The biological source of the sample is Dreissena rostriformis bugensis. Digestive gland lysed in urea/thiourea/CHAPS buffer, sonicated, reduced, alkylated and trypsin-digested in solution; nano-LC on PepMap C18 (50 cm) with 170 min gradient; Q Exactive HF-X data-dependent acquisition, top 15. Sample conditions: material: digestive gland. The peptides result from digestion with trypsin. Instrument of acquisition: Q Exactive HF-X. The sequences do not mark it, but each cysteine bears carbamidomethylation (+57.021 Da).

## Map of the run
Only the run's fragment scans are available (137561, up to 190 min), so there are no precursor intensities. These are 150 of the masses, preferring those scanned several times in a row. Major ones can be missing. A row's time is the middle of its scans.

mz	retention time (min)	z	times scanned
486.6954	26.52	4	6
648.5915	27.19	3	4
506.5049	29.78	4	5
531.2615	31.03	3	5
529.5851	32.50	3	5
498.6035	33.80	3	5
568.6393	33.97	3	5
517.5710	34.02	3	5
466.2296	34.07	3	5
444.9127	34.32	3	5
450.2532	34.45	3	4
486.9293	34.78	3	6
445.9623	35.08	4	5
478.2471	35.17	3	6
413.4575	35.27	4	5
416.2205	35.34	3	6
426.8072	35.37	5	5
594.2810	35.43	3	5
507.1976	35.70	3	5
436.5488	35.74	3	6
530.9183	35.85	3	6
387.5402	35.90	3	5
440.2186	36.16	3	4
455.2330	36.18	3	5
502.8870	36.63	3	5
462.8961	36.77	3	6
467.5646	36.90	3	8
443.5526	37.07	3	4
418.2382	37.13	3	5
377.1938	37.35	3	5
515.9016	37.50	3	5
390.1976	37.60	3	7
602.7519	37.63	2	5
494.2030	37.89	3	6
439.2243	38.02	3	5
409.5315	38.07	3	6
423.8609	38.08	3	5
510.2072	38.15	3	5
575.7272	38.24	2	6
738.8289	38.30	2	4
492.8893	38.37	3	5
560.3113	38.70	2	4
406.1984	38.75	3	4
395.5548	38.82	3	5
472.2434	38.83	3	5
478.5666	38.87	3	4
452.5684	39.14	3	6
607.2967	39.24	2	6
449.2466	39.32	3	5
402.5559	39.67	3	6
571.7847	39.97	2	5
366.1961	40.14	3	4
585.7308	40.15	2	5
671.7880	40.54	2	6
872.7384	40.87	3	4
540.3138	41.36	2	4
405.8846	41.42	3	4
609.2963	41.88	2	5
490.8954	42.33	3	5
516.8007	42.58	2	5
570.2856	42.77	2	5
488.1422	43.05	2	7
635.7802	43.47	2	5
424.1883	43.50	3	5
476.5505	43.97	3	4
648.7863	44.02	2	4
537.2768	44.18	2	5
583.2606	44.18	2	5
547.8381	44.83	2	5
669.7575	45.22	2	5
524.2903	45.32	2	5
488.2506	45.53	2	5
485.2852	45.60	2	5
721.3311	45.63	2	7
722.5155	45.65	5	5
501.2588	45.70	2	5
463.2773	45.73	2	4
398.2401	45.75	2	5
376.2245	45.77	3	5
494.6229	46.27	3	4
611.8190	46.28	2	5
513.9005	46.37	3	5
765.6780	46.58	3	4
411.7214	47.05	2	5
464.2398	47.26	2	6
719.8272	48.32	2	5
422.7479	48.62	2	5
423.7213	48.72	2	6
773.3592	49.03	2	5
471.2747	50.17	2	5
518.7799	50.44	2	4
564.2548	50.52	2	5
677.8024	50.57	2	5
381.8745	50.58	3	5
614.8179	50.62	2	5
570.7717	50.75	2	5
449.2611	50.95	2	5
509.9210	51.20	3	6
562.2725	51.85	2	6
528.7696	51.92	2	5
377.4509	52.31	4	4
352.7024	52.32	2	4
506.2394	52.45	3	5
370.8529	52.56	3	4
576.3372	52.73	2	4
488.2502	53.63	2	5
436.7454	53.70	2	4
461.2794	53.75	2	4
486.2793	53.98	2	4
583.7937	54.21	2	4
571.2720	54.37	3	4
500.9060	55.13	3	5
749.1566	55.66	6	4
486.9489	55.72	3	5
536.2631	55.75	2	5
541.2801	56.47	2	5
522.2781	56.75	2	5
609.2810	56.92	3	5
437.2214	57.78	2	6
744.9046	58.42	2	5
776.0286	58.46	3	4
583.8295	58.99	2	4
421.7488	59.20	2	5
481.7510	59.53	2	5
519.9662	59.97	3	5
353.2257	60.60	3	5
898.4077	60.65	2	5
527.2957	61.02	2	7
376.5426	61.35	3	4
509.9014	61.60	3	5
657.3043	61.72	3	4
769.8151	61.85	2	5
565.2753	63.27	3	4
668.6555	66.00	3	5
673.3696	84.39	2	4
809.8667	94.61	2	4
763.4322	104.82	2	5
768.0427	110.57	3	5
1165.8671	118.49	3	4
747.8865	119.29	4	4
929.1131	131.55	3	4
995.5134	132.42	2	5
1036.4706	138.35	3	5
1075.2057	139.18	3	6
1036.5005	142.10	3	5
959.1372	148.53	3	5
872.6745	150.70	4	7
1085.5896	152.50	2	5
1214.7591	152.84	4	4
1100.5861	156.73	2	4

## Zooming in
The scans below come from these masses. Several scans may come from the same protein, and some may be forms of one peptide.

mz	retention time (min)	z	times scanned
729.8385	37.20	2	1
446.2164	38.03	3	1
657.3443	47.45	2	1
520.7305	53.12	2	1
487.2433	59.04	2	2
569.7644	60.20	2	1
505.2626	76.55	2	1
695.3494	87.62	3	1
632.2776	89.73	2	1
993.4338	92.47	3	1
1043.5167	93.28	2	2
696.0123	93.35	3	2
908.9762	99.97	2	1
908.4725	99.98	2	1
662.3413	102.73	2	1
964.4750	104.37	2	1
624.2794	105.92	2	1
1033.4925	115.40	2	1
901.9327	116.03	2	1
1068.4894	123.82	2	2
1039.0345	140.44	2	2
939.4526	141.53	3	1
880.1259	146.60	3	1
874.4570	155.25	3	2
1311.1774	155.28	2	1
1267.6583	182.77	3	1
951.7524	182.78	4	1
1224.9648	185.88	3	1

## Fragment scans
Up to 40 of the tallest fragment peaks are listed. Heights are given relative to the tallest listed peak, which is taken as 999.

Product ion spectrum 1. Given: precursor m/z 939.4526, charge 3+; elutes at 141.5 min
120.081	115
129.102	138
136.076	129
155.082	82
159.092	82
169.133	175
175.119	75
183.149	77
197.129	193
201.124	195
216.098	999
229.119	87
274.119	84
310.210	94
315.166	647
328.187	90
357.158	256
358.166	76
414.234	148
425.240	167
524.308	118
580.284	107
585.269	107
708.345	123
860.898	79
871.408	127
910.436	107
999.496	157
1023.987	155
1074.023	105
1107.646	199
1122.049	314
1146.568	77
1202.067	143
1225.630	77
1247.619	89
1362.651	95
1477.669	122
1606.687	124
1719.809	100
Assigned peaks: 175.12 -> y1, 580.28 -> y5, 708.35 -> y6, 871.41 -> y7, 999.50 -> y8, 1146.57 -> y9, 1247.62 -> y10, 1362.65 -> y11, 1477.67 -> y12, 1719.81 -> y14, 1023.99 -> y17(2+), 1122.05 -> y19(2+), 1202.07 -> y20(2+), 216.10 -> b2, 315.17 -> b3, 414.23 -> b4, 169.13 -> internal PV-CO, 197.13 -> internal PV, 201.12 -> internal ID-CO, 229.12 -> internal ID, 310.21 -> internal PVI, 328.19 -> internal VID, 357.16 -> internal VCP, 425.24 -> internal PVID, 524.31 -> internal PVIDV, 120.08 -> imm F, 136.08 -> imm Y
Proposed peptides:
1. TNVVCPVIDVIEDDTFKYQYGNAR [99%]
Protein: Polypeptide N-acetylgalactosaminyltransferase (DPMN_062132, A0A9D4HJW7, Dreissena polymorpha)

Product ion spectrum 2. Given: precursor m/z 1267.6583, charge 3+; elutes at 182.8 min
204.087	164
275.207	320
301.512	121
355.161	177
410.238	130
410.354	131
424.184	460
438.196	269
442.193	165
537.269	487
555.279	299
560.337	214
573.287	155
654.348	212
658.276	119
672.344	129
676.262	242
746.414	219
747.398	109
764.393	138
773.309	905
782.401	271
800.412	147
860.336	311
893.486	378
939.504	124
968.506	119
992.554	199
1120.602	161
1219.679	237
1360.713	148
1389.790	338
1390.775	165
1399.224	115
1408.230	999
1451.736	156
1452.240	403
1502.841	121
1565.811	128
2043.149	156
Assigned peaks: 275.21 -> y2, 560.34 -> y5, 746.41 -> y6, 893.49 -> y7, 992.55 -> y8, 1120.60 -> y9, 1219.68 -> y10, 1389.79 -> y12, 2043.15 -> y19, 1408.23 -> y27(2+), 1451.74 -> y28(2+), 573.29 -> b6, 672.34 -> b7, 800.41 -> b9, 1399.22 -> y27-H2O(2+), 355.16 -> b4-H2O, 442.19 -> b5-H2O, 555.28 -> b6-H2O, 654.35 -> b7-H2O, 782.40 -> b9-H2O, 968.51 -> b11-H2O, 424.18 -> internal PPGGD, 1452.24 -> y28(2+) M+1
Proposed peptides:
1. EGSVSIVGAVSPPGGDFSDPVTAATLGIVQVFWGLDKK [90%]
Protein: H(+)-transporting two-sector ATPase (DPMN_076051, A0A9D3YIE1, Dreissena polymorpha)

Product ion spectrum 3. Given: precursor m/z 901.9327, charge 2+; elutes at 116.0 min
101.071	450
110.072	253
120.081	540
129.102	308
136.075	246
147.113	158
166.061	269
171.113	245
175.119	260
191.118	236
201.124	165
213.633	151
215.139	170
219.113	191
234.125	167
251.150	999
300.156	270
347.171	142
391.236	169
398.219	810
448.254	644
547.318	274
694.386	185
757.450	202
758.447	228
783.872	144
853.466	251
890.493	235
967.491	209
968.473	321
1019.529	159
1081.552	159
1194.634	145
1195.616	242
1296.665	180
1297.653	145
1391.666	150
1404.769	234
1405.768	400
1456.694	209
Assigned peaks: 147.11 -> y1, 391.24 -> y3, 448.25 -> y4, 547.32 -> y5, 694.39 -> y6, 967.49 -> y9, 1194.63 -> y11, 219.11 -> b2, 347.17 -> b3, 129.10 -> y1-H2O, 783.87 -> y14-NH3(2+), 191.12 -> a2, 101.07 -> imm Q, 120.08 -> imm F
Proposed peptides:
1. FAQCTNLDSAFVGPFK at M+1 [55%]
2. FAQCTN[+0.9840]LDSAFVGPFK [45%]
The 1 Da shift has two readings: isotope or deamidation.
Protein: Uncharacterized protein (DPMN_089869, A0A9D4QXU3, Dreissena polymorpha)

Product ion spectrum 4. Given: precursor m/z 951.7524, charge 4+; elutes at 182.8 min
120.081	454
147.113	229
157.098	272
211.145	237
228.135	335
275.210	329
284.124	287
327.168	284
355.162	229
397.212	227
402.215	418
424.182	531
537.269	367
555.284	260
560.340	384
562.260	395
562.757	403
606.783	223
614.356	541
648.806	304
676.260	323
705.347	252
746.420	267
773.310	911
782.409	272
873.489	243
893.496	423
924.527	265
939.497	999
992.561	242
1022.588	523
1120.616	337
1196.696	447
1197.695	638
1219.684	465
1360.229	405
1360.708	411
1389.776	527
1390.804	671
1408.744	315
Assigned peaks: 147.11 -> y1, 275.21 -> y2, 560.34 -> y5, 746.42 -> y6, 893.50 -> y7, 992.56 -> y8, 1120.62 -> y9, 1219.68 -> y10, 1389.78 -> y12, 873.49 -> y16(2+), 355.16 -> b4-H2O, 555.28 -> b6-H2O, 782.41 -> b9-H2O, 228.14 -> internal VGA, 424.18 -> internal PPGGD, 120.08 -> imm F
Proposed peptides:
1. EGSVSIVGAVSPPGGDFSDPVTAATLGIVQVFWGLDKK at M+3 [90%]
Protein: H(+)-transporting two-sector ATPase (DPMN_076051, A0A9D3YIE1, Dreissena polymorpha)

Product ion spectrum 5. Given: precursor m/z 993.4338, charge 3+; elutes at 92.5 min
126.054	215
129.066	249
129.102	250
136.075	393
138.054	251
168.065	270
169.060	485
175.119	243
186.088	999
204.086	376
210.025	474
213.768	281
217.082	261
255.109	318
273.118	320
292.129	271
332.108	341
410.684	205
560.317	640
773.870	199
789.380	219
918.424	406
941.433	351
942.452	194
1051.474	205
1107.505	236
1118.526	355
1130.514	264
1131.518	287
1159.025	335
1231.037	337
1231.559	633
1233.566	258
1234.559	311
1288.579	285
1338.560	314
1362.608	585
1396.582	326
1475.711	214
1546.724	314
Assigned peaks: 560.32 -> y4, 789.38 -> y6, 918.42 -> y7, 1118.53 -> y9, 1233.57 -> y10, 1362.61 -> y11, 1475.71 -> y12, 1546.72 -> y13, 773.87 -> y13(2+), 941.43 -> y16(2+), 1051.47 -> y18(2+), 1130.51 -> y20(2+), 1159.03 -> y21(2+), 186.09 -> b2, 273.12 -> b3, 129.10 -> y1-H2O, 169.06 -> b2-NH3, 255.11 -> b3-H2O, 217.08 -> internal TD, 136.08 -> imm Y, 1234.56 -> y10 M+1
Proposed peptides:
1. GQSTDGN[+0.9840]GGTGYTYAAIEDTVENDQREK at M+1 [90%]
Protein: Uncharacterized protein (DPMN_089869, A0A9D4QXU3, Dreissena polymorpha)

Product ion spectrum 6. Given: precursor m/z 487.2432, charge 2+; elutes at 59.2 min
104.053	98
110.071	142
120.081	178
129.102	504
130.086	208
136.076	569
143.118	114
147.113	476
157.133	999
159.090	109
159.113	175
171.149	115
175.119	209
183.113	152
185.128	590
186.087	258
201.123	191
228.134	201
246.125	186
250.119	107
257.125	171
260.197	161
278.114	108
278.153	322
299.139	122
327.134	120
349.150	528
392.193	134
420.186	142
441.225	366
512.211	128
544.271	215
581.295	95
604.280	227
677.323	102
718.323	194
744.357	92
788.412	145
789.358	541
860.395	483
Assigned peaks: 147.11 -> y1, 278.15 -> y2, 604.28 -> y4, 718.32 -> y5, 789.36 -> y6, 860.40 -> y7, 185.13 -> b2, 129.10 -> y1-H2O, 130.09 -> y1-NH3, 157.13 -> a2, 186.09 -> internal AN, 250.12 -> internal NY-CO, 257.13 -> internal AAN, 278.11 -> internal NY, 299.14 -> internal YY-CO, 327.13 -> internal YY, 349.15 -> internal ANY, 420.19 -> internal AANY, 512.21 -> internal ANYY, 104.05 -> imm M, 136.08 -> imm Y
Proposed peptides:
1. LAANYYMK [99%]
Protein: NADH dehydrogenase [ubiquinone] 1 alpha subcomplex subunit 7 (DPMN_073903, A0A9D4BMT2, Dreissena polymorpha)

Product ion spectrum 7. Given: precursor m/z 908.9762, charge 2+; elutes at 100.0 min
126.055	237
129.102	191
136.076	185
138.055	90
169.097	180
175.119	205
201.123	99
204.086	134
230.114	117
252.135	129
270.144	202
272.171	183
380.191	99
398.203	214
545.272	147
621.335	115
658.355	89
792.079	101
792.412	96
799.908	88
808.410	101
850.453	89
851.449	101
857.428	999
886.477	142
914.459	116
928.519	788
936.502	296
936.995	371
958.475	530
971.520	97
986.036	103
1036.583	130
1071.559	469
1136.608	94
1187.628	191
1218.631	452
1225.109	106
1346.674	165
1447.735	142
Assigned peaks: 175.12 -> y1, 272.17 -> y2, 857.43 -> y7, 958.48 -> y8, 1071.56 -> y9, 1218.63 -> y10, 1346.67 -> y11, 1447.74 -> y12, 808.41 -> y14(2+), 201.12 -> b2, 799.91 -> y14-NH3(2+), 169.10 -> internal PA, 230.11 -> internal TQ, 252.14 -> internal TPA-H2O, 270.14 -> internal TPA, 398.20 -> internal PATQ, 545.27 -> internal PATQF, 658.36 -> internal PATQFL
Proposed peptides:
1. VTPATQFLTPQCSLPR at M+1 [99%]
Protein: Uncharacterized protein (DPMN_089869, A0A9D4QXU3, Dreissena polymorpha)

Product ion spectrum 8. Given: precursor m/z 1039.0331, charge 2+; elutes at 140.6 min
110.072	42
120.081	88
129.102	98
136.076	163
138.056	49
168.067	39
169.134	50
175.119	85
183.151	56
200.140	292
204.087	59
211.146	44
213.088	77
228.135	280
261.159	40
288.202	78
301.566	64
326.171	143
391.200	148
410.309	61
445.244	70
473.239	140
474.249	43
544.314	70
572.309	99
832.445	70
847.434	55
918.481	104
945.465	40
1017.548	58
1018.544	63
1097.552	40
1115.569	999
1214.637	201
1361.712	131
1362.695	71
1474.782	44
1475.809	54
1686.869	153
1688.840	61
Assigned peaks: 175.12 -> y1, 288.20 -> y2, 832.45 -> y8, 1115.57 -> y11, 1214.64 -> y12, 1361.71 -> y13, 1474.78 -> y14, 1686.87 -> y16, 228.14 -> b2, 391.20 -> b3, 1097.55 -> y11-H2O, 945.47 -> b8-NH3, 200.14 -> a2, 213.09 -> internal PD, 261.16 -> internal LF, 326.17 -> internal PDL, 473.24 -> internal PDLF, 572.31 -> internal PDLFV, 120.08 -> imm F, 136.08 -> imm Y
Proposed peptides:
1. NIYPDLFVPGESIASGEIR [99%]
Protein: Polypeptide N-acetylgalactosaminyltransferase (DPMN_062132, A0A9D4HJW7, Dreissena polymorpha)

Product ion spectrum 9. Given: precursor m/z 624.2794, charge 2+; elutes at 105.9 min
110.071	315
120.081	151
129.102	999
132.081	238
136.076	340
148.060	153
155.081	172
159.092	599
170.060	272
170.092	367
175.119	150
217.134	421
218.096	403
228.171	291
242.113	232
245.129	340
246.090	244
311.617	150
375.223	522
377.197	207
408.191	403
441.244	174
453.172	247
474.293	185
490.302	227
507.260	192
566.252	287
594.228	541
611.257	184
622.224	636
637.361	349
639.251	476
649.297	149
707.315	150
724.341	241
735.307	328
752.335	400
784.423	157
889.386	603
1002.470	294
Assigned peaks: 175.12 -> y1, 377.20 -> y3, 889.39 -> y7, 1002.47 -> y8, 246.09 -> b2, 218.10 -> a2, 120.08 -> imm F, 136.08 -> imm Y
Proposed peptides:
1. NMISFYDMAR [90%]
Protein: H(+)-transporting two-sector ATPase (DPMN_076051, A0A9D3YIE1, Dreissena polymorpha)

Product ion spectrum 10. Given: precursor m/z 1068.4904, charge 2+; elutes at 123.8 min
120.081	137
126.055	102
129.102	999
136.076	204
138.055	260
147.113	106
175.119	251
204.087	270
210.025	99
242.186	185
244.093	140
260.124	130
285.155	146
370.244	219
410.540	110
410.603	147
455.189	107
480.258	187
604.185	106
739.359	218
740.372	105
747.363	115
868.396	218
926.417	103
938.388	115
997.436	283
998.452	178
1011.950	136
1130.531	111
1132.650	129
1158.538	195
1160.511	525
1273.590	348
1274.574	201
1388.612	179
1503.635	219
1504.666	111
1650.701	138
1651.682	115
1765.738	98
Assigned peaks: 175.12 -> y1, 480.26 -> y4, 739.36 -> y6, 868.40 -> y7, 997.44 -> y8, 1160.51 -> y9, 1273.59 -> y10, 1388.61 -> y11, 1503.64 -> y12, 1650.70 -> y13, 1765.74 -> y14, 242.19 -> b2, 370.24 -> b3, 747.36 -> b6, 938.39 -> y15-H2O(2+), 244.09 -> internal QD, 120.08 -> imm F, 136.08 -> imm Y
Proposed peptides:
1. IKQDFDDLYEEMQTGFR at M+1 [99%]
Protein: H(+)-transporting two-sector ATPase (DPMN_076051, A0A9D3YIE1, Dreissena polymorpha)

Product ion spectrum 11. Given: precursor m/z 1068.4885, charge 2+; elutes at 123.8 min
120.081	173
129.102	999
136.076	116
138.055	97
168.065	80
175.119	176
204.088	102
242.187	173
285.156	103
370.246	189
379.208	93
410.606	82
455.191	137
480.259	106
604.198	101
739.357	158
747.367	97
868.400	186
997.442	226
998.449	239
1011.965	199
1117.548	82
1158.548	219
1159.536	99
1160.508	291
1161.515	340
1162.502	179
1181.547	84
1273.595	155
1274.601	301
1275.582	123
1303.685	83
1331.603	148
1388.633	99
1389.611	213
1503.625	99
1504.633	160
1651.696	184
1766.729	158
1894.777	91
Assigned peaks: 175.12 -> y1, 379.21 -> y3, 480.26 -> y4, 739.36 -> y6, 868.40 -> y7, 997.44 -> y8, 1160.51 -> y9, 1273.60 -> y10, 1388.63 -> y11, 242.19 -> b2, 370.25 -> b3, 747.37 -> b6, 120.08 -> imm F, 136.08 -> imm Y, 998.45 -> y8 M+1, 1161.52 -> y9 M+1, 1274.60 -> y10 M+1
Proposed peptides:
1. IKQDFDDLYEEMQTGFR at M+1 [98%]
Protein: H(+)-transporting two-sector ATPase (DPMN_076051, A0A9D3YIE1, Dreissena polymorpha)

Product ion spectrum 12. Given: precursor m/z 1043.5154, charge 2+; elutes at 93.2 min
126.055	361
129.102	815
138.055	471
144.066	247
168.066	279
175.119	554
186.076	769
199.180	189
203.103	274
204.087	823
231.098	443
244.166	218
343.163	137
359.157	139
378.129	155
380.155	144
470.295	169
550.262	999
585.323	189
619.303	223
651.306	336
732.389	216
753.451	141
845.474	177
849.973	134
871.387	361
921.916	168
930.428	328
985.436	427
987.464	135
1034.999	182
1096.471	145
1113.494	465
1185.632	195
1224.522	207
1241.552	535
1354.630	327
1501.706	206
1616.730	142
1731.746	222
Assigned peaks: 175.12 -> y1, 550.26 -> y4, 651.31 -> y5, 871.39 -> y7, 985.44 -> y8, 1113.49 -> y9, 1241.55 -> y10, 1354.63 -> y11, 1501.71 -> y12, 1616.73 -> y13, 1731.75 -> y14, 930.43 -> y15(2+), 470.30 -> b4, 585.32 -> b5, 732.39 -> b6, 845.47 -> b7, 1096.47 -> y9-NH3, 1224.52 -> y10-NH3, 921.92 -> y15-NH3(2+), 199.18 -> a2, 1035.00 -> p-NH3(2+), 359.16 -> internal KDD, 378.13 -> internal DDF
Proposed peptides:
1. LLKDDFLQQNGYTPYDR [99%]
Protein: H(+)-transporting two-sector ATPase (DPMN_076051, A0A9D3YIE1, Dreissena polymorpha)

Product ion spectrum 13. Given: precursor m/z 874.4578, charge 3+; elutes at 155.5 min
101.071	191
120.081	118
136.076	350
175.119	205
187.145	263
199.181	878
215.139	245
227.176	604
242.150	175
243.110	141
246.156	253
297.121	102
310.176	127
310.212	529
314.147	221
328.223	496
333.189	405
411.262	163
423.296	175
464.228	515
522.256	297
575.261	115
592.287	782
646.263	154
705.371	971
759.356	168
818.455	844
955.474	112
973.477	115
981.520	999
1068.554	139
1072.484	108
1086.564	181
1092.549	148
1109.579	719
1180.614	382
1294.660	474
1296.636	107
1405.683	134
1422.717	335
Assigned peaks: 175.12 -> y1, 246.16 -> y2, 333.19 -> y3, 464.23 -> y4, 592.29 -> y5, 705.37 -> y6, 818.46 -> y7, 981.52 -> y8, 1109.58 -> y9, 1180.61 -> y10, 1294.66 -> y11, 1422.72 -> y12, 227.18 -> b2, 328.22 -> b3, 1086.56 -> b10, 575.26 -> y5-NH3, 1092.55 -> y9-NH3, 1405.68 -> y12-NH3, 310.21 -> b3-H2O, 423.30 -> b4-H2O, 1068.55 -> b10-H2O, 199.18 -> a2, 187.15 -> internal IT-CO, 215.14 -> internal IT, 242.15 -> internal QI, 243.11 -> internal QN, 314.15 -> internal QNA, 101.07 -> imm Q, 136.08 -> imm Y
Proposed peptides:
1. IITITGTEEQIQNAQYLLQMSAR [99%]
Protein: K Homology domain-containing protein (DPMN_115879, A0A9D4QTD2, Dreissena polymorpha)

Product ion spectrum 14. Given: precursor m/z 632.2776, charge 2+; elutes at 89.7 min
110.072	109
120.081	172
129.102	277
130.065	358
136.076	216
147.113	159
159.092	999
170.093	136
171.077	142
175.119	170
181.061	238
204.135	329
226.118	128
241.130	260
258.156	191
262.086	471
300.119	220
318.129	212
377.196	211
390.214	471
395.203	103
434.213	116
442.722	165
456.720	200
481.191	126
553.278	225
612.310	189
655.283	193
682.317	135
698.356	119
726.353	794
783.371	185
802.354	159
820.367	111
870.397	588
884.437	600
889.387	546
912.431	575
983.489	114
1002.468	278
Against scan 9, this peptide measures about 16.00 Da heavier. The peaks in common include that scan's y1, y3, y7 and y8. Shifted by that mass: scan 9's b2 to 262.09.
Assigned peaks: 175.12 -> y1, 377.20 -> y3, 655.28 -> y5, 802.35 -> y6, 889.39 -> y7, 1002.47 -> y8, 262.09 -> b2, 120.08 -> imm F, 136.08 -> imm Y
Proposed peptides:
1. NM[+15.9949]ISFYDMAR [99%]
Protein: H(+)-transporting two-sector ATPase (DPMN_076051, A0A9D3YIE1, Dreissena polymorpha)

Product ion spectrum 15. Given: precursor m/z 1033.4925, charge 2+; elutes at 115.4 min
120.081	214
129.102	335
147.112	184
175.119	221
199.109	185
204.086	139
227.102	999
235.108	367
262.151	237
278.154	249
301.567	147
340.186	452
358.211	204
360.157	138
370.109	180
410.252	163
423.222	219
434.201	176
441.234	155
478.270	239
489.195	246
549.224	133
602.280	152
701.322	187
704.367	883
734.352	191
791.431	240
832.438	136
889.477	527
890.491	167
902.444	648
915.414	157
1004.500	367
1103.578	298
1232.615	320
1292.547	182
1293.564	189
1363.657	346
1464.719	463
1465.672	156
Assigned peaks: 147.11 -> y1, 278.15 -> y2, 478.27 -> y4, 704.37 -> y6, 889.48 -> y8, 1004.50 -> y9, 1103.58 -> y10, 1232.62 -> y11, 1363.66 -> y12, 1464.72 -> y13, 902.44 -> y16(2+), 360.16 -> b3, 489.20 -> b4, 602.28 -> b5, 129.10 -> y1-H2O, 235.11 -> a2, 199.11 -> internal PE-CO, 227.10 -> internal PE, 340.19 -> internal PEL, 441.23 -> internal PELT, 120.08 -> imm F
Proposed peptides:
1. DFPELTMEVDGKPESIMK [99%]
Protein: H(+)-transporting two-sector ATPase (DPMN_076051, A0A9D3YIE1, Dreissena polymorpha)

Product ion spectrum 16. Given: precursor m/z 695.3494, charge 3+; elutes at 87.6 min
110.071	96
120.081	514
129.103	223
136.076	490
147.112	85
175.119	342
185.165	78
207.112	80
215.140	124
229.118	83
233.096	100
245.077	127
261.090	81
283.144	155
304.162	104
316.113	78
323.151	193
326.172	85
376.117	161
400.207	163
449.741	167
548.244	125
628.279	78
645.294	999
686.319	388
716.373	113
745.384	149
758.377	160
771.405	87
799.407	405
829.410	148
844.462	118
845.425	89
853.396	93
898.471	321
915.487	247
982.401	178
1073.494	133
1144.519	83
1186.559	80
Assigned peaks: 175.12 -> y1, 548.24 -> y5, 645.29 -> y6, 323.15 -> y6(2+), 758.38 -> y7, 829.41 -> y8, 1073.49 -> y10, 1186.56 -> y11, 686.32 -> b6, 799.41 -> b7, 400.21 -> b7(2+), 898.47 -> b8, 449.74 -> b8(2+), 628.28 -> y6-NH3, 229.12 -> internal ID, 245.08 -> internal DE, 316.11 -> internal DEA
Proposed peptides:
1. RQSDAQIVIDEALPGSNDR [99%]
Protein: K Homology domain-containing protein (DPMN_115879, A0A9D4QTD2, Dreissena polymorpha)

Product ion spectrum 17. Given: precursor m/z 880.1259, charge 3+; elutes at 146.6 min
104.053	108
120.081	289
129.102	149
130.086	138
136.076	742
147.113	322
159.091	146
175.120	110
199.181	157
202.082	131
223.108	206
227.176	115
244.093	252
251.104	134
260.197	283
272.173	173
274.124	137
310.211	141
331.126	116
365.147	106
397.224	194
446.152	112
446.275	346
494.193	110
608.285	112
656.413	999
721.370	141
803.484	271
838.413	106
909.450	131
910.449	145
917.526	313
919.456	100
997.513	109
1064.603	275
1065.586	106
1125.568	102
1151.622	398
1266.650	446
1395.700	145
Assigned peaks: 175.12 -> y1, 608.29 -> y5, 721.37 -> y6, 997.51 -> y8, 1125.57 -> y9, 227.18 -> b2, 310.21 -> b3-H2O, 199.18 -> a2, 104.05 -> imm M, 136.08 -> imm Y
Proposed peptides:
1. IITITGTEEQIQNAQYLLQM[+15.9949]SAR at M+1 [85%]
Protein: K Homology domain-containing protein (DPMN_115879, A0A9D4QTD2, Dreissena polymorpha)

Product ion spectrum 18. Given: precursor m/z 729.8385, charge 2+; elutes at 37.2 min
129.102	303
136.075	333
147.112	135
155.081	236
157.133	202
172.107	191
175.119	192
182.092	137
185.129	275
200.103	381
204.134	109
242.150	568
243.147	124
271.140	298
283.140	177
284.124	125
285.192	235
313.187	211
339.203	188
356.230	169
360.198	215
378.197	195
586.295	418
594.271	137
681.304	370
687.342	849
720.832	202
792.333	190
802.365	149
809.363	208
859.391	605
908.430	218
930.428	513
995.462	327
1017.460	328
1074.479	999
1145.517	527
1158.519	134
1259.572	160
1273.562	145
Assigned peaks: 147.11 -> y1, 204.13 -> y2, 378.20 -> y4, 594.27 -> y6, 681.30 -> y7, 809.36 -> y8, 908.43 -> y9, 995.46 -> y10, 1158.52 -> y11, 1259.57 -> y12, 200.10 -> b2, 129.10 -> y1-H2O, 792.33 -> y8-NH3, 182.09 -> b2-H2O, 283.14 -> b3-H2O, 284.12 -> b3-NH3, 172.11 -> a2, 720.83 -> p-H2O(2+), 136.08 -> imm Y
Proposed peptides:
1. QATYSVQSTDSSGK [99%]
Protein: LIM zinc-binding domain-containing protein (DPMN_157902, A0A9D4ELF1, Dreissena polymorpha)

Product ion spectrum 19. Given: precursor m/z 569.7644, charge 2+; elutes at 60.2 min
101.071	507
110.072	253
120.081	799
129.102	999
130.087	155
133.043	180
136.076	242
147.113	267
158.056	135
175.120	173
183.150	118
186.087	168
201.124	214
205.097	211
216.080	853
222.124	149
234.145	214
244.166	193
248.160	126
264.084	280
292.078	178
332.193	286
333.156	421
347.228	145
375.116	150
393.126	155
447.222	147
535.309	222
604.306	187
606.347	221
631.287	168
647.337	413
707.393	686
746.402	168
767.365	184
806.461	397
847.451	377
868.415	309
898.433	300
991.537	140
Assigned peaks: 147.11 -> y1, 332.19 -> y3, 447.22 -> y4, 647.34 -> y6, 746.40 -> y7, 847.45 -> y8, 292.08 -> b2, 393.13 -> b3, 129.10 -> y1-H2O, 130.09 -> y1-NH3, 375.12 -> b3-H2O, 133.04 -> a1, 264.08 -> a2, 101.07 -> imm Q
Proposed peptides:
1. CMTVSLDGQK [99%]
Protein: Polypeptide N-acetylgalactosaminyltransferase (DPMN_062132, A0A9D4HJW7, Dreissena polymorpha)
Likely co-fragmented peptide: FGQVTASTLSK [z=2] - 205.10 -> b2, 234.15 -> y2, 333.16 -> b3, 347.23 -> y3, 535.31 -> y5, 604.31 -> b6, 606.35 -> y6, 707.39 -> y7, 806.46 -> y8, 991.54 -> y10

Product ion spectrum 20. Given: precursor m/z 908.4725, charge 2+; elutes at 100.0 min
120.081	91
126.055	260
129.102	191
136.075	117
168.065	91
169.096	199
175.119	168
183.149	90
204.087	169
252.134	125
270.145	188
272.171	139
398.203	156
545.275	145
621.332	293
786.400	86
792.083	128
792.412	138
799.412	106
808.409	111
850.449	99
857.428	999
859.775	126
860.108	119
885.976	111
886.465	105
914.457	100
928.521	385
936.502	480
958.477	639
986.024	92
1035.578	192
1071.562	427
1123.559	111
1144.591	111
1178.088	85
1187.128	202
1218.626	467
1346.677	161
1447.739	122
Assigned peaks: 175.12 -> y1, 272.17 -> y2, 857.43 -> y7, 958.48 -> y8, 1071.56 -> y9, 1218.63 -> y10, 1346.68 -> y11, 1447.74 -> y12, 808.41 -> y14(2+), 799.41 -> y14-H2O(2+), 169.10 -> internal PA, 252.13 -> internal TPA-H2O, 270.15 -> internal TPA, 398.20 -> internal PATQ, 545.28 -> internal PATQF, 120.08 -> imm F
Proposed peptides:
1. VTPATQFLTPQCSLPR [99%]
Protein: Uncharacterized protein (DPMN_089869, A0A9D4QXU3, Dreissena polymorpha)

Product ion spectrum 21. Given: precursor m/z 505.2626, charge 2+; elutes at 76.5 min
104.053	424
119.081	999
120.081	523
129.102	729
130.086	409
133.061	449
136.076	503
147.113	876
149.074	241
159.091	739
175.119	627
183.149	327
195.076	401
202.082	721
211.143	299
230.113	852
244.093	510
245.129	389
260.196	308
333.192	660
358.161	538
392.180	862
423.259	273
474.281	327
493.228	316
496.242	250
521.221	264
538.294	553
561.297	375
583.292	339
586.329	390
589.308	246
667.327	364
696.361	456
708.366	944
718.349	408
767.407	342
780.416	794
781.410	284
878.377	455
Assigned peaks: 147.11 -> y1, 260.20 -> y2, 423.26 -> y3, 538.29 -> y4, 667.33 -> y5, 780.42 -> y6, 230.11 -> b2, 129.10 -> y1-H2O, 130.09 -> y1-NH3, 358.16 -> internal LED, 392.18 -> internal DYI, 521.22 -> internal LEDY, 136.08 -> imm Y
Proposed peptides:
1. TQLEDYIK [99%]
Protein: Polypeptide N-acetylgalactosaminyltransferase (DPMN_062132, A0A9D4HJW7, Dreissena polymorpha)

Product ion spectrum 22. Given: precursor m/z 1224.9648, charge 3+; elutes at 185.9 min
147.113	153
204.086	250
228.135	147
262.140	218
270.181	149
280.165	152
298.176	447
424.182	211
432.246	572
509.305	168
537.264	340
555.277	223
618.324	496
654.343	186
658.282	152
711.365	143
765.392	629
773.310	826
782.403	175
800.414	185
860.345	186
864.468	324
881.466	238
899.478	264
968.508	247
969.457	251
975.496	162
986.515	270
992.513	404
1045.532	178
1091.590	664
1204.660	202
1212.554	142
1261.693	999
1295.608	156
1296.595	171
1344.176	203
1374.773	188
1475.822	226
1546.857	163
Against scan 2, the neutral mass is about 128.08 Da lighter. The peaks in common include that scan's b9. Shifted by that mass: that scan's y5 to 432.25 (y4 here), y6 to 618.32 (y5 here), y7 to 765.39 (y6 here), y8 to 864.47 (y7 here), y9 to 992.51 (y8 here).
Assigned peaks: 147.11 -> y1, 262.14 -> y2, 432.25 -> y4, 618.32 -> y5, 765.39 -> y6, 864.47 -> y7, 992.51 -> y8, 1091.59 -> y9, 1204.66 -> y10, 1261.69 -> y11, 1374.77 -> y12, 1475.82 -> y13, 1546.86 -> y14, 1344.18 -> y26(2+), 800.41 -> b9, 899.48 -> b10, 986.52 -> b11, 975.50 -> y8-NH3, 555.28 -> b6-H2O, 654.34 -> b7-H2O, 711.37 -> b8-H2O, 782.40 -> b9-H2O, 881.47 -> b10-H2O, 968.51 -> b11-H2O, 228.14 -> internal VQ, 270.18 -> internal IVG, 280.17 -> internal PVT-H2O, 298.18 -> internal PVT, 424.18 -> internal PPGGD
Proposed peptides:
1. EGSVSIVGAVSPPGGDFSDPVTAATLGIVQVFWGLDK [90%]
Protein: H(+)-transporting two-sector ATPase (DPMN_076051, A0A9D3YIE1, Dreissena polymorpha)

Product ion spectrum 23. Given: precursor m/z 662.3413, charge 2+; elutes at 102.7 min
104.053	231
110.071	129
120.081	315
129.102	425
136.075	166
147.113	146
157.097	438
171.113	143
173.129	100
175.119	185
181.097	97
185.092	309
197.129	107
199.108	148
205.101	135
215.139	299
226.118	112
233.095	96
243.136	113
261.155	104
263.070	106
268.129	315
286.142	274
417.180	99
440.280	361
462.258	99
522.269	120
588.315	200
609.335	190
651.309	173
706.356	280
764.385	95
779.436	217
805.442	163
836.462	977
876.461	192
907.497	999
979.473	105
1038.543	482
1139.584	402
Assigned peaks: 175.12 -> y1, 609.34 -> y5, 779.44 -> y7, 836.46 -> y8, 907.50 -> y9, 1038.54 -> y10, 1139.58 -> y11, 185.09 -> b2, 286.14 -> b3, 417.18 -> b4, 268.13 -> b3-H2O, 157.10 -> a2, 171.11 -> internal GL, 181.10 -> internal PT-H2O, 199.11 -> internal PT, 205.10 -> internal TM-CO, 233.10 -> internal TM, 104.05 -> imm M, 120.08 -> imm F
Proposed peptides:
1. SPTMAGGLFSISR [99%]
Protein: Polypeptide N-acetylgalactosaminyltransferase (DPMN_062132, A0A9D4HJW7, Dreissena polymorpha)
Likely co-fragmented peptide: KVM[+15.9949]SPFVAMTNIENFNK [z=3] - 147.11 -> y1, 261.16 -> y2, 522.27 -> y4, 651.31 -> y5, 706.36 -> b6, 876.46 -> b8

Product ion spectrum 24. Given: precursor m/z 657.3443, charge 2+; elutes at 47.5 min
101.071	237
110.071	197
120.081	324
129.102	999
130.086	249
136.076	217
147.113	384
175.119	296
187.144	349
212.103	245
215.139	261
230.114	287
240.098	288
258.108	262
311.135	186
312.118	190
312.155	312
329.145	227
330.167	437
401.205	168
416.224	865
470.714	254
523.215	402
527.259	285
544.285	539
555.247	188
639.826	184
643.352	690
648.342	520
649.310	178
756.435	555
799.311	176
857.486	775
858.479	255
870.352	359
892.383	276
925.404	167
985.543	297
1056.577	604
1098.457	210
Assigned peaks: 175.12 -> y1, 416.22 -> y4, 544.29 -> y5, 643.35 -> y6, 756.44 -> y7, 857.49 -> y8, 985.54 -> y9, 1056.58 -> y10, 258.11 -> b2, 329.15 -> b3, 527.26 -> y5-NH3, 240.10 -> b2-H2O, 311.14 -> b3-H2O, 312.12 -> b3-NH3, 101.07 -> a1, 230.11 -> a2, 648.34 -> p-H2O(2+), 187.14 -> internal TL-CO, 215.14 -> internal TL
Proposed peptides:
1. QEAQTLVQPSGR [99%]
Protein: LIM zinc-binding domain-containing protein (DPMN_157902, A0A9D4ELF1, Dreissena polymorpha)

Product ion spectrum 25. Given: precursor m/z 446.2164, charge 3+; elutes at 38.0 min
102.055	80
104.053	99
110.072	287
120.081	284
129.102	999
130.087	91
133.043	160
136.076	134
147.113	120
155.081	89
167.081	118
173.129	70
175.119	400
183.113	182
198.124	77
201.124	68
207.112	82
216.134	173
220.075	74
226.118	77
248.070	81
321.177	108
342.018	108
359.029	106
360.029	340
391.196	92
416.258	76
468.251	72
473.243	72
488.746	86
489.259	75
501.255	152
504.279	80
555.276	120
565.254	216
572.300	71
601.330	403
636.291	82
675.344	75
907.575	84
Assigned peaks: 175.12 -> y1, 391.20 -> y3, 504.28 -> y4, 601.33 -> y5, 488.75 -> y8(2+), 248.07 -> b2, 133.04 -> a1, 220.08 -> a2
Proposed peptides:
1. CSICSKPITDR [99%]
Protein: LIM zinc-binding domain-containing protein (DPMN_157902, A0A9D4ELF1, Dreissena polymorpha)

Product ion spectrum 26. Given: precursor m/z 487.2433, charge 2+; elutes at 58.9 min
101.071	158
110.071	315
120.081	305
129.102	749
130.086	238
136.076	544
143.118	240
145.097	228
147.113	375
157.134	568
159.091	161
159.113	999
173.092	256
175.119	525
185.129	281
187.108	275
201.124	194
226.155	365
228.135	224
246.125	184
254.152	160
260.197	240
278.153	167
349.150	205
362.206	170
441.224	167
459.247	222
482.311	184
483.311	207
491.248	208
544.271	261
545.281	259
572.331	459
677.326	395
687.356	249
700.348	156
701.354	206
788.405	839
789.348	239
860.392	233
The same precursor as scan 6 and at about the same time. The peaks in common include scan 6's b2, y1, y2, y6 and y7.
Assigned peaks: 147.11 -> y1, 278.15 -> y2, 441.22 -> y3, 789.35 -> y6, 860.39 -> y7, 185.13 -> b2, 129.10 -> y1-H2O, 130.09 -> y1-NH3, 157.13 -> a2, 349.15 -> internal ANY, 136.08 -> imm Y
Proposed peptides:
1. LAANYYMK [98%]
Protein: NADH dehydrogenase [ubiquinone] 1 alpha subcomplex subunit 7 (DPMN_073903, A0A9D4BMT2, Dreissena polymorpha)

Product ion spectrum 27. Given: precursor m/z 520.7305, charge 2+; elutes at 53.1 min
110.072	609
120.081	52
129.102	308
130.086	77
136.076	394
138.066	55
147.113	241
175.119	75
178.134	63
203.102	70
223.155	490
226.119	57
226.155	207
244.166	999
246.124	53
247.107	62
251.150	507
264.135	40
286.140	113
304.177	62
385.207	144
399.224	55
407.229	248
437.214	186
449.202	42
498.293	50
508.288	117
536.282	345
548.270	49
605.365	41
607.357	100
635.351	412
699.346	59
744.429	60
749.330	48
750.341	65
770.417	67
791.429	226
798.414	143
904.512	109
Assigned peaks: 147.11 -> y1, 749.33 -> y6, 129.10 -> y1-H2O, 130.09 -> y1-NH3, 264.14 -> a2, 136.08 -> imm Y
Proposed peptides:
1. QYPQMMDK [90%]
Protein: FUN14 domain-containing protein 1 (DPMN_135017, A0A9D4FXA8, Dreissena polymorpha)

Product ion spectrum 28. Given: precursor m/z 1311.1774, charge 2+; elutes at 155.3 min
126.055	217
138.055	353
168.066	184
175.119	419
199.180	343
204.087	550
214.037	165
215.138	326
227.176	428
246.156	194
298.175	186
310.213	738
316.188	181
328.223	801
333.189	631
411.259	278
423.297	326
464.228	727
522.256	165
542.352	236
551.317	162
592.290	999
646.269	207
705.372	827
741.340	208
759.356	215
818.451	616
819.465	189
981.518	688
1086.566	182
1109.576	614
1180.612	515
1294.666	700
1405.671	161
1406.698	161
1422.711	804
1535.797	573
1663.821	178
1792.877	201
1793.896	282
The same neutral mass as scan 13, in a different charge state and at about the same time. Recurring here: that scan's y5, y6, y7, y8, y9, y10, y11 and y12.
Assigned peaks: 175.12 -> y1, 246.16 -> y2, 333.19 -> y3, 464.23 -> y4, 592.29 -> y5, 705.37 -> y6, 818.45 -> y7, 981.52 -> y8, 1109.58 -> y9, 1180.61 -> y10, 1294.67 -> y11, 1422.71 -> y12, 1535.80 -> y13, 227.18 -> b2, 328.22 -> b3, 542.35 -> b5, 1086.57 -> b10, 1405.67 -> y12-NH3, 310.21 -> b3-H2O, 423.30 -> b4-H2O, 199.18 -> a2, 215.14 -> internal IT, 298.18 -> internal TIT-H2O, 316.19 -> internal TIT
Proposed peptides:
1. IITITGTEEQIQNAQYLLQMSAR [99%]
Protein: K Homology domain-containing protein (DPMN_115879, A0A9D4QTD2, Dreissena polymorpha)

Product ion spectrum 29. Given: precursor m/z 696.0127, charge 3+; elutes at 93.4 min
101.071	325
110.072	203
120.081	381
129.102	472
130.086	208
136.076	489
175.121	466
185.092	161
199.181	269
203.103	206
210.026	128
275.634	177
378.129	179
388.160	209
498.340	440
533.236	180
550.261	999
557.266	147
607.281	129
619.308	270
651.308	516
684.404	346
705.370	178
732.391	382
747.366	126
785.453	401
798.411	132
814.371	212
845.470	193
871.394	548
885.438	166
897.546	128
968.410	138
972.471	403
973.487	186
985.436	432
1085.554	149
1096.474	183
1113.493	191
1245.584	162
The same neutral mass as scan 12, at another charge and at about the same time. The peaks in common include scan 12's b6, b7, y1, y4, y5, y7, y8 and y9.
Assigned peaks: 175.12 -> y1, 550.26 -> y4, 275.63 -> y4(2+), 651.31 -> y5, 814.37 -> y6, 871.39 -> y7, 985.44 -> y8, 1113.49 -> y9, 732.39 -> b6, 845.47 -> b7, 533.24 -> y4-NH3, 968.41 -> y8-NH3, 1096.47 -> y9-NH3, 199.18 -> a2, 378.13 -> internal DDF, 101.07 -> imm Q, 120.08 -> imm F, 136.08 -> imm Y
Proposed peptides:
1. LLKDDFLQQNGYTPYDR [99%]
Protein: H(+)-transporting two-sector ATPase (DPMN_076051, A0A9D3YIE1, Dreissena polymorpha)

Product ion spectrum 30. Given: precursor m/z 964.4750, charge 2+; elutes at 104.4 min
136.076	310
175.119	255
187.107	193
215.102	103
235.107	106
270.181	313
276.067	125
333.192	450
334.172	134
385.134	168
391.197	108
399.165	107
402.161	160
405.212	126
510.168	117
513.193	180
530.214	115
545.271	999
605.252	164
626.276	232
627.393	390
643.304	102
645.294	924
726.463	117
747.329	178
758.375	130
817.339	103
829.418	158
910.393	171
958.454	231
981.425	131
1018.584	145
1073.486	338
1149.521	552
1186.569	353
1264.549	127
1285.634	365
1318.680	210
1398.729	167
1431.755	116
Against scan 16, this peptide measures about 156.09 Da lighter. Recurring here: that scan's y1, y6, y7, y8, y10 and y11. Shifted by that mass: that scan's b7 to 643.30 (b6 here).
Assigned peaks: 175.12 -> y1, 645.29 -> y6, 758.38 -> y7, 829.42 -> y8, 958.45 -> y9, 1073.49 -> y10, 1186.57 -> y11, 1285.63 -> y12, 1398.73 -> y13, 402.16 -> b4, 530.21 -> b5, 643.30 -> b6, 385.13 -> b4-NH3, 513.19 -> b5-NH3, 626.28 -> b6-NH3
Proposed peptides:
1. QSDAQIVIDEALPGSNDR [99%]
Protein: K Homology domain-containing protein (DPMN_115879, A0A9D4QTD2, Dreissena polymorpha)
Likely co-fragmented peptide: VGIYACDPAAYSDPDWK [z=2] - 270.18 -> b3, 333.19 -> y2, 545.27 -> y4, 747.33 -> y6, 910.39 -> y7, 981.43 -> y8, 1149.52 -> y10, 1264.55 -> y11

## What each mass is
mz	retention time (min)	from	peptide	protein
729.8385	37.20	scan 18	QATYSVQSTDSSGK	LIM zinc-binding domain-containing protein (A0A9D4ELF1)
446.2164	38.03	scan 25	CSICSKPITDR	LIM zinc-binding domain-containing protein (A0A9D4ELF1)
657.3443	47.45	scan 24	QEAQTLVQPSGR	LIM zinc-binding domain-containing protein (A0A9D4ELF1)
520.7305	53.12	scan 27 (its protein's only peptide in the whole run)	QYPQMMDK	FUN14 domain-containing protein 1 (A0A9D4FXA8) (rests on one peptide)
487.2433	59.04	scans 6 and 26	LAANYYMK	NADH dehydrogenase [ubiquinone] 1 alpha subcomplex subunit 7 (A0A9D4BMT2)
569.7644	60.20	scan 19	CMTVSLDGQK	Polypeptide N-acetylgalactosaminyltransferase (A0A9D4HJW7)
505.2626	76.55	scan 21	TQLEDYIK	Polypeptide N-acetylgalactosaminyltransferase (A0A9D4HJW7)
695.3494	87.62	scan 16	RQSDAQIVIDEALPGSNDR	K Homology domain-containing protein (A0A9D4QTD2)
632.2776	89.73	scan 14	NM[+15.9949]ISFYDMAR	H(+)-transporting two-sector ATPase (A0A9D3YIE1)
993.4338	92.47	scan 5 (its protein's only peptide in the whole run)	GQSTDGN[+0.9840]GGTGYTYAAIEDTVENDQREK at M+1	Uncharacterized protein (A0A9D4QXU3) (rests on one peptide)
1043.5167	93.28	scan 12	LLKDDFLQQNGYTPYDR	H(+)-transporting two-sector ATPase (A0A9D3YIE1)
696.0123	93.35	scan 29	LLKDDFLQQNGYTPYDR	H(+)-transporting two-sector ATPase (A0A9D3YIE1)
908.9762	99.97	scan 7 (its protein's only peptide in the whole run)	VTPATQFLTPQCSLPR at M+1	Uncharacterized protein (A0A9D4QXU3) (rests on one peptide)
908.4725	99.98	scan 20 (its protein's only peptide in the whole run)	VTPATQFLTPQCSLPR	Uncharacterized protein (A0A9D4QXU3) (rests on one peptide)
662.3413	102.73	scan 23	SPTMAGGLFSISR	Polypeptide N-acetylgalactosaminyltransferase (A0A9D4HJW7)
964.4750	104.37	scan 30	QSDAQIVIDEALPGSNDR	K Homology domain-containing protein (A0A9D4QTD2)
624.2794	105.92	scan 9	NMISFYDMAR	H(+)-transporting two-sector ATPase (A0A9D3YIE1)
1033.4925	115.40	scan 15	DFPELTMEVDGKPESIMK	H(+)-transporting two-sector ATPase (A0A9D3YIE1)
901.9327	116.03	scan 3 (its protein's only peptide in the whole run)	FAQCTNLDSAFVGPFK at M+1 (uncertain)	Uncharacterized protein (A0A9D4QXU3) (rests on one peptide)
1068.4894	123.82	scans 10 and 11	IKQDFDDLYEEMQTGFR at M+1	H(+)-transporting two-sector ATPase (A0A9D3YIE1)
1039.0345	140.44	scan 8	NIYPDLFVPGESIASGEIR	Polypeptide N-acetylgalactosaminyltransferase (A0A9D4HJW7)
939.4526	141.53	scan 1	TNVVCPVIDVIEDDTFKYQYGNAR	Polypeptide N-acetylgalactosaminyltransferase (A0A9D4HJW7)
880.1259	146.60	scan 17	IITITGTEEQIQNAQYLLQM[+15.9949]SAR at M+1	K Homology domain-containing protein (A0A9D4QTD2)
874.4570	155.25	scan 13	IITITGTEEQIQNAQYLLQMSAR	K Homology domain-containing protein (A0A9D4QTD2)
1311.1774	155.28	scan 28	IITITGTEEQIQNAQYLLQMSAR	K Homology domain-containing protein (A0A9D4QTD2)
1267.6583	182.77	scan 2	EGSVSIVGAVSPPGGDFSDPVTAATLGIVQVFWGLDKK	H(+)-transporting two-sector ATPase (A0A9D3YIE1)
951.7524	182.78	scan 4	EGSVSIVGAVSPPGGDFSDPVTAATLGIVQVFWGLDKK at M+3	H(+)-transporting two-sector ATPase (A0A9D3YIE1)
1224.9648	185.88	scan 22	EGSVSIVGAVSPPGGDFSDPVTAATLGIVQVFWGLDK	H(+)-transporting two-sector ATPase (A0A9D3YIE1)

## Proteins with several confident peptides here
- Scans 1, 8, 19, 21 and 23: 5 peptides of Polypeptide N-acetylgalactosaminyltransferase (DPMN_062132, A0A9D4HJW7, Dreissena polymorpha). These scans cover residues 4-11, 69-92, 128-140, 255-273 and 361-370 of its 394 residues.
- Scans 2, 4, 9, 10, 11, 12, 14, 15, 22 and 29: 6 peptides of H(+)-transporting two-sector ATPase (DPMN_076051, A0A9D3YIE1, Dreissena polymorpha). These scans cover residues 295-312, 406-443, 519-535, 548-557 and 602-618 of its 622 residues.
- Scans 3, 5, 7 and 20: 3 peptides of Uncharacterized protein (DPMN_089869, A0A9D4QXU3, Dreissena polymorpha). These scans cover residues 228-255, 279-294 and 300-315 of its 443 residues.
- Scans 13, 16, 17, 28 and 30: 3 peptides of K Homology domain-containing protein (DPMN_115879, A0A9D4QTD2, Dreissena polymorpha). These scans cover residues 143-184 of its 195 residues.
- Scans 18, 24 and 25: 3 peptides of LIM zinc-binding domain-containing protein (DPMN_157902, A0A9D4ELF1, Dreissena polymorpha). These scans cover residues 126-137, 144-157 and 415-425 of its 552 residues.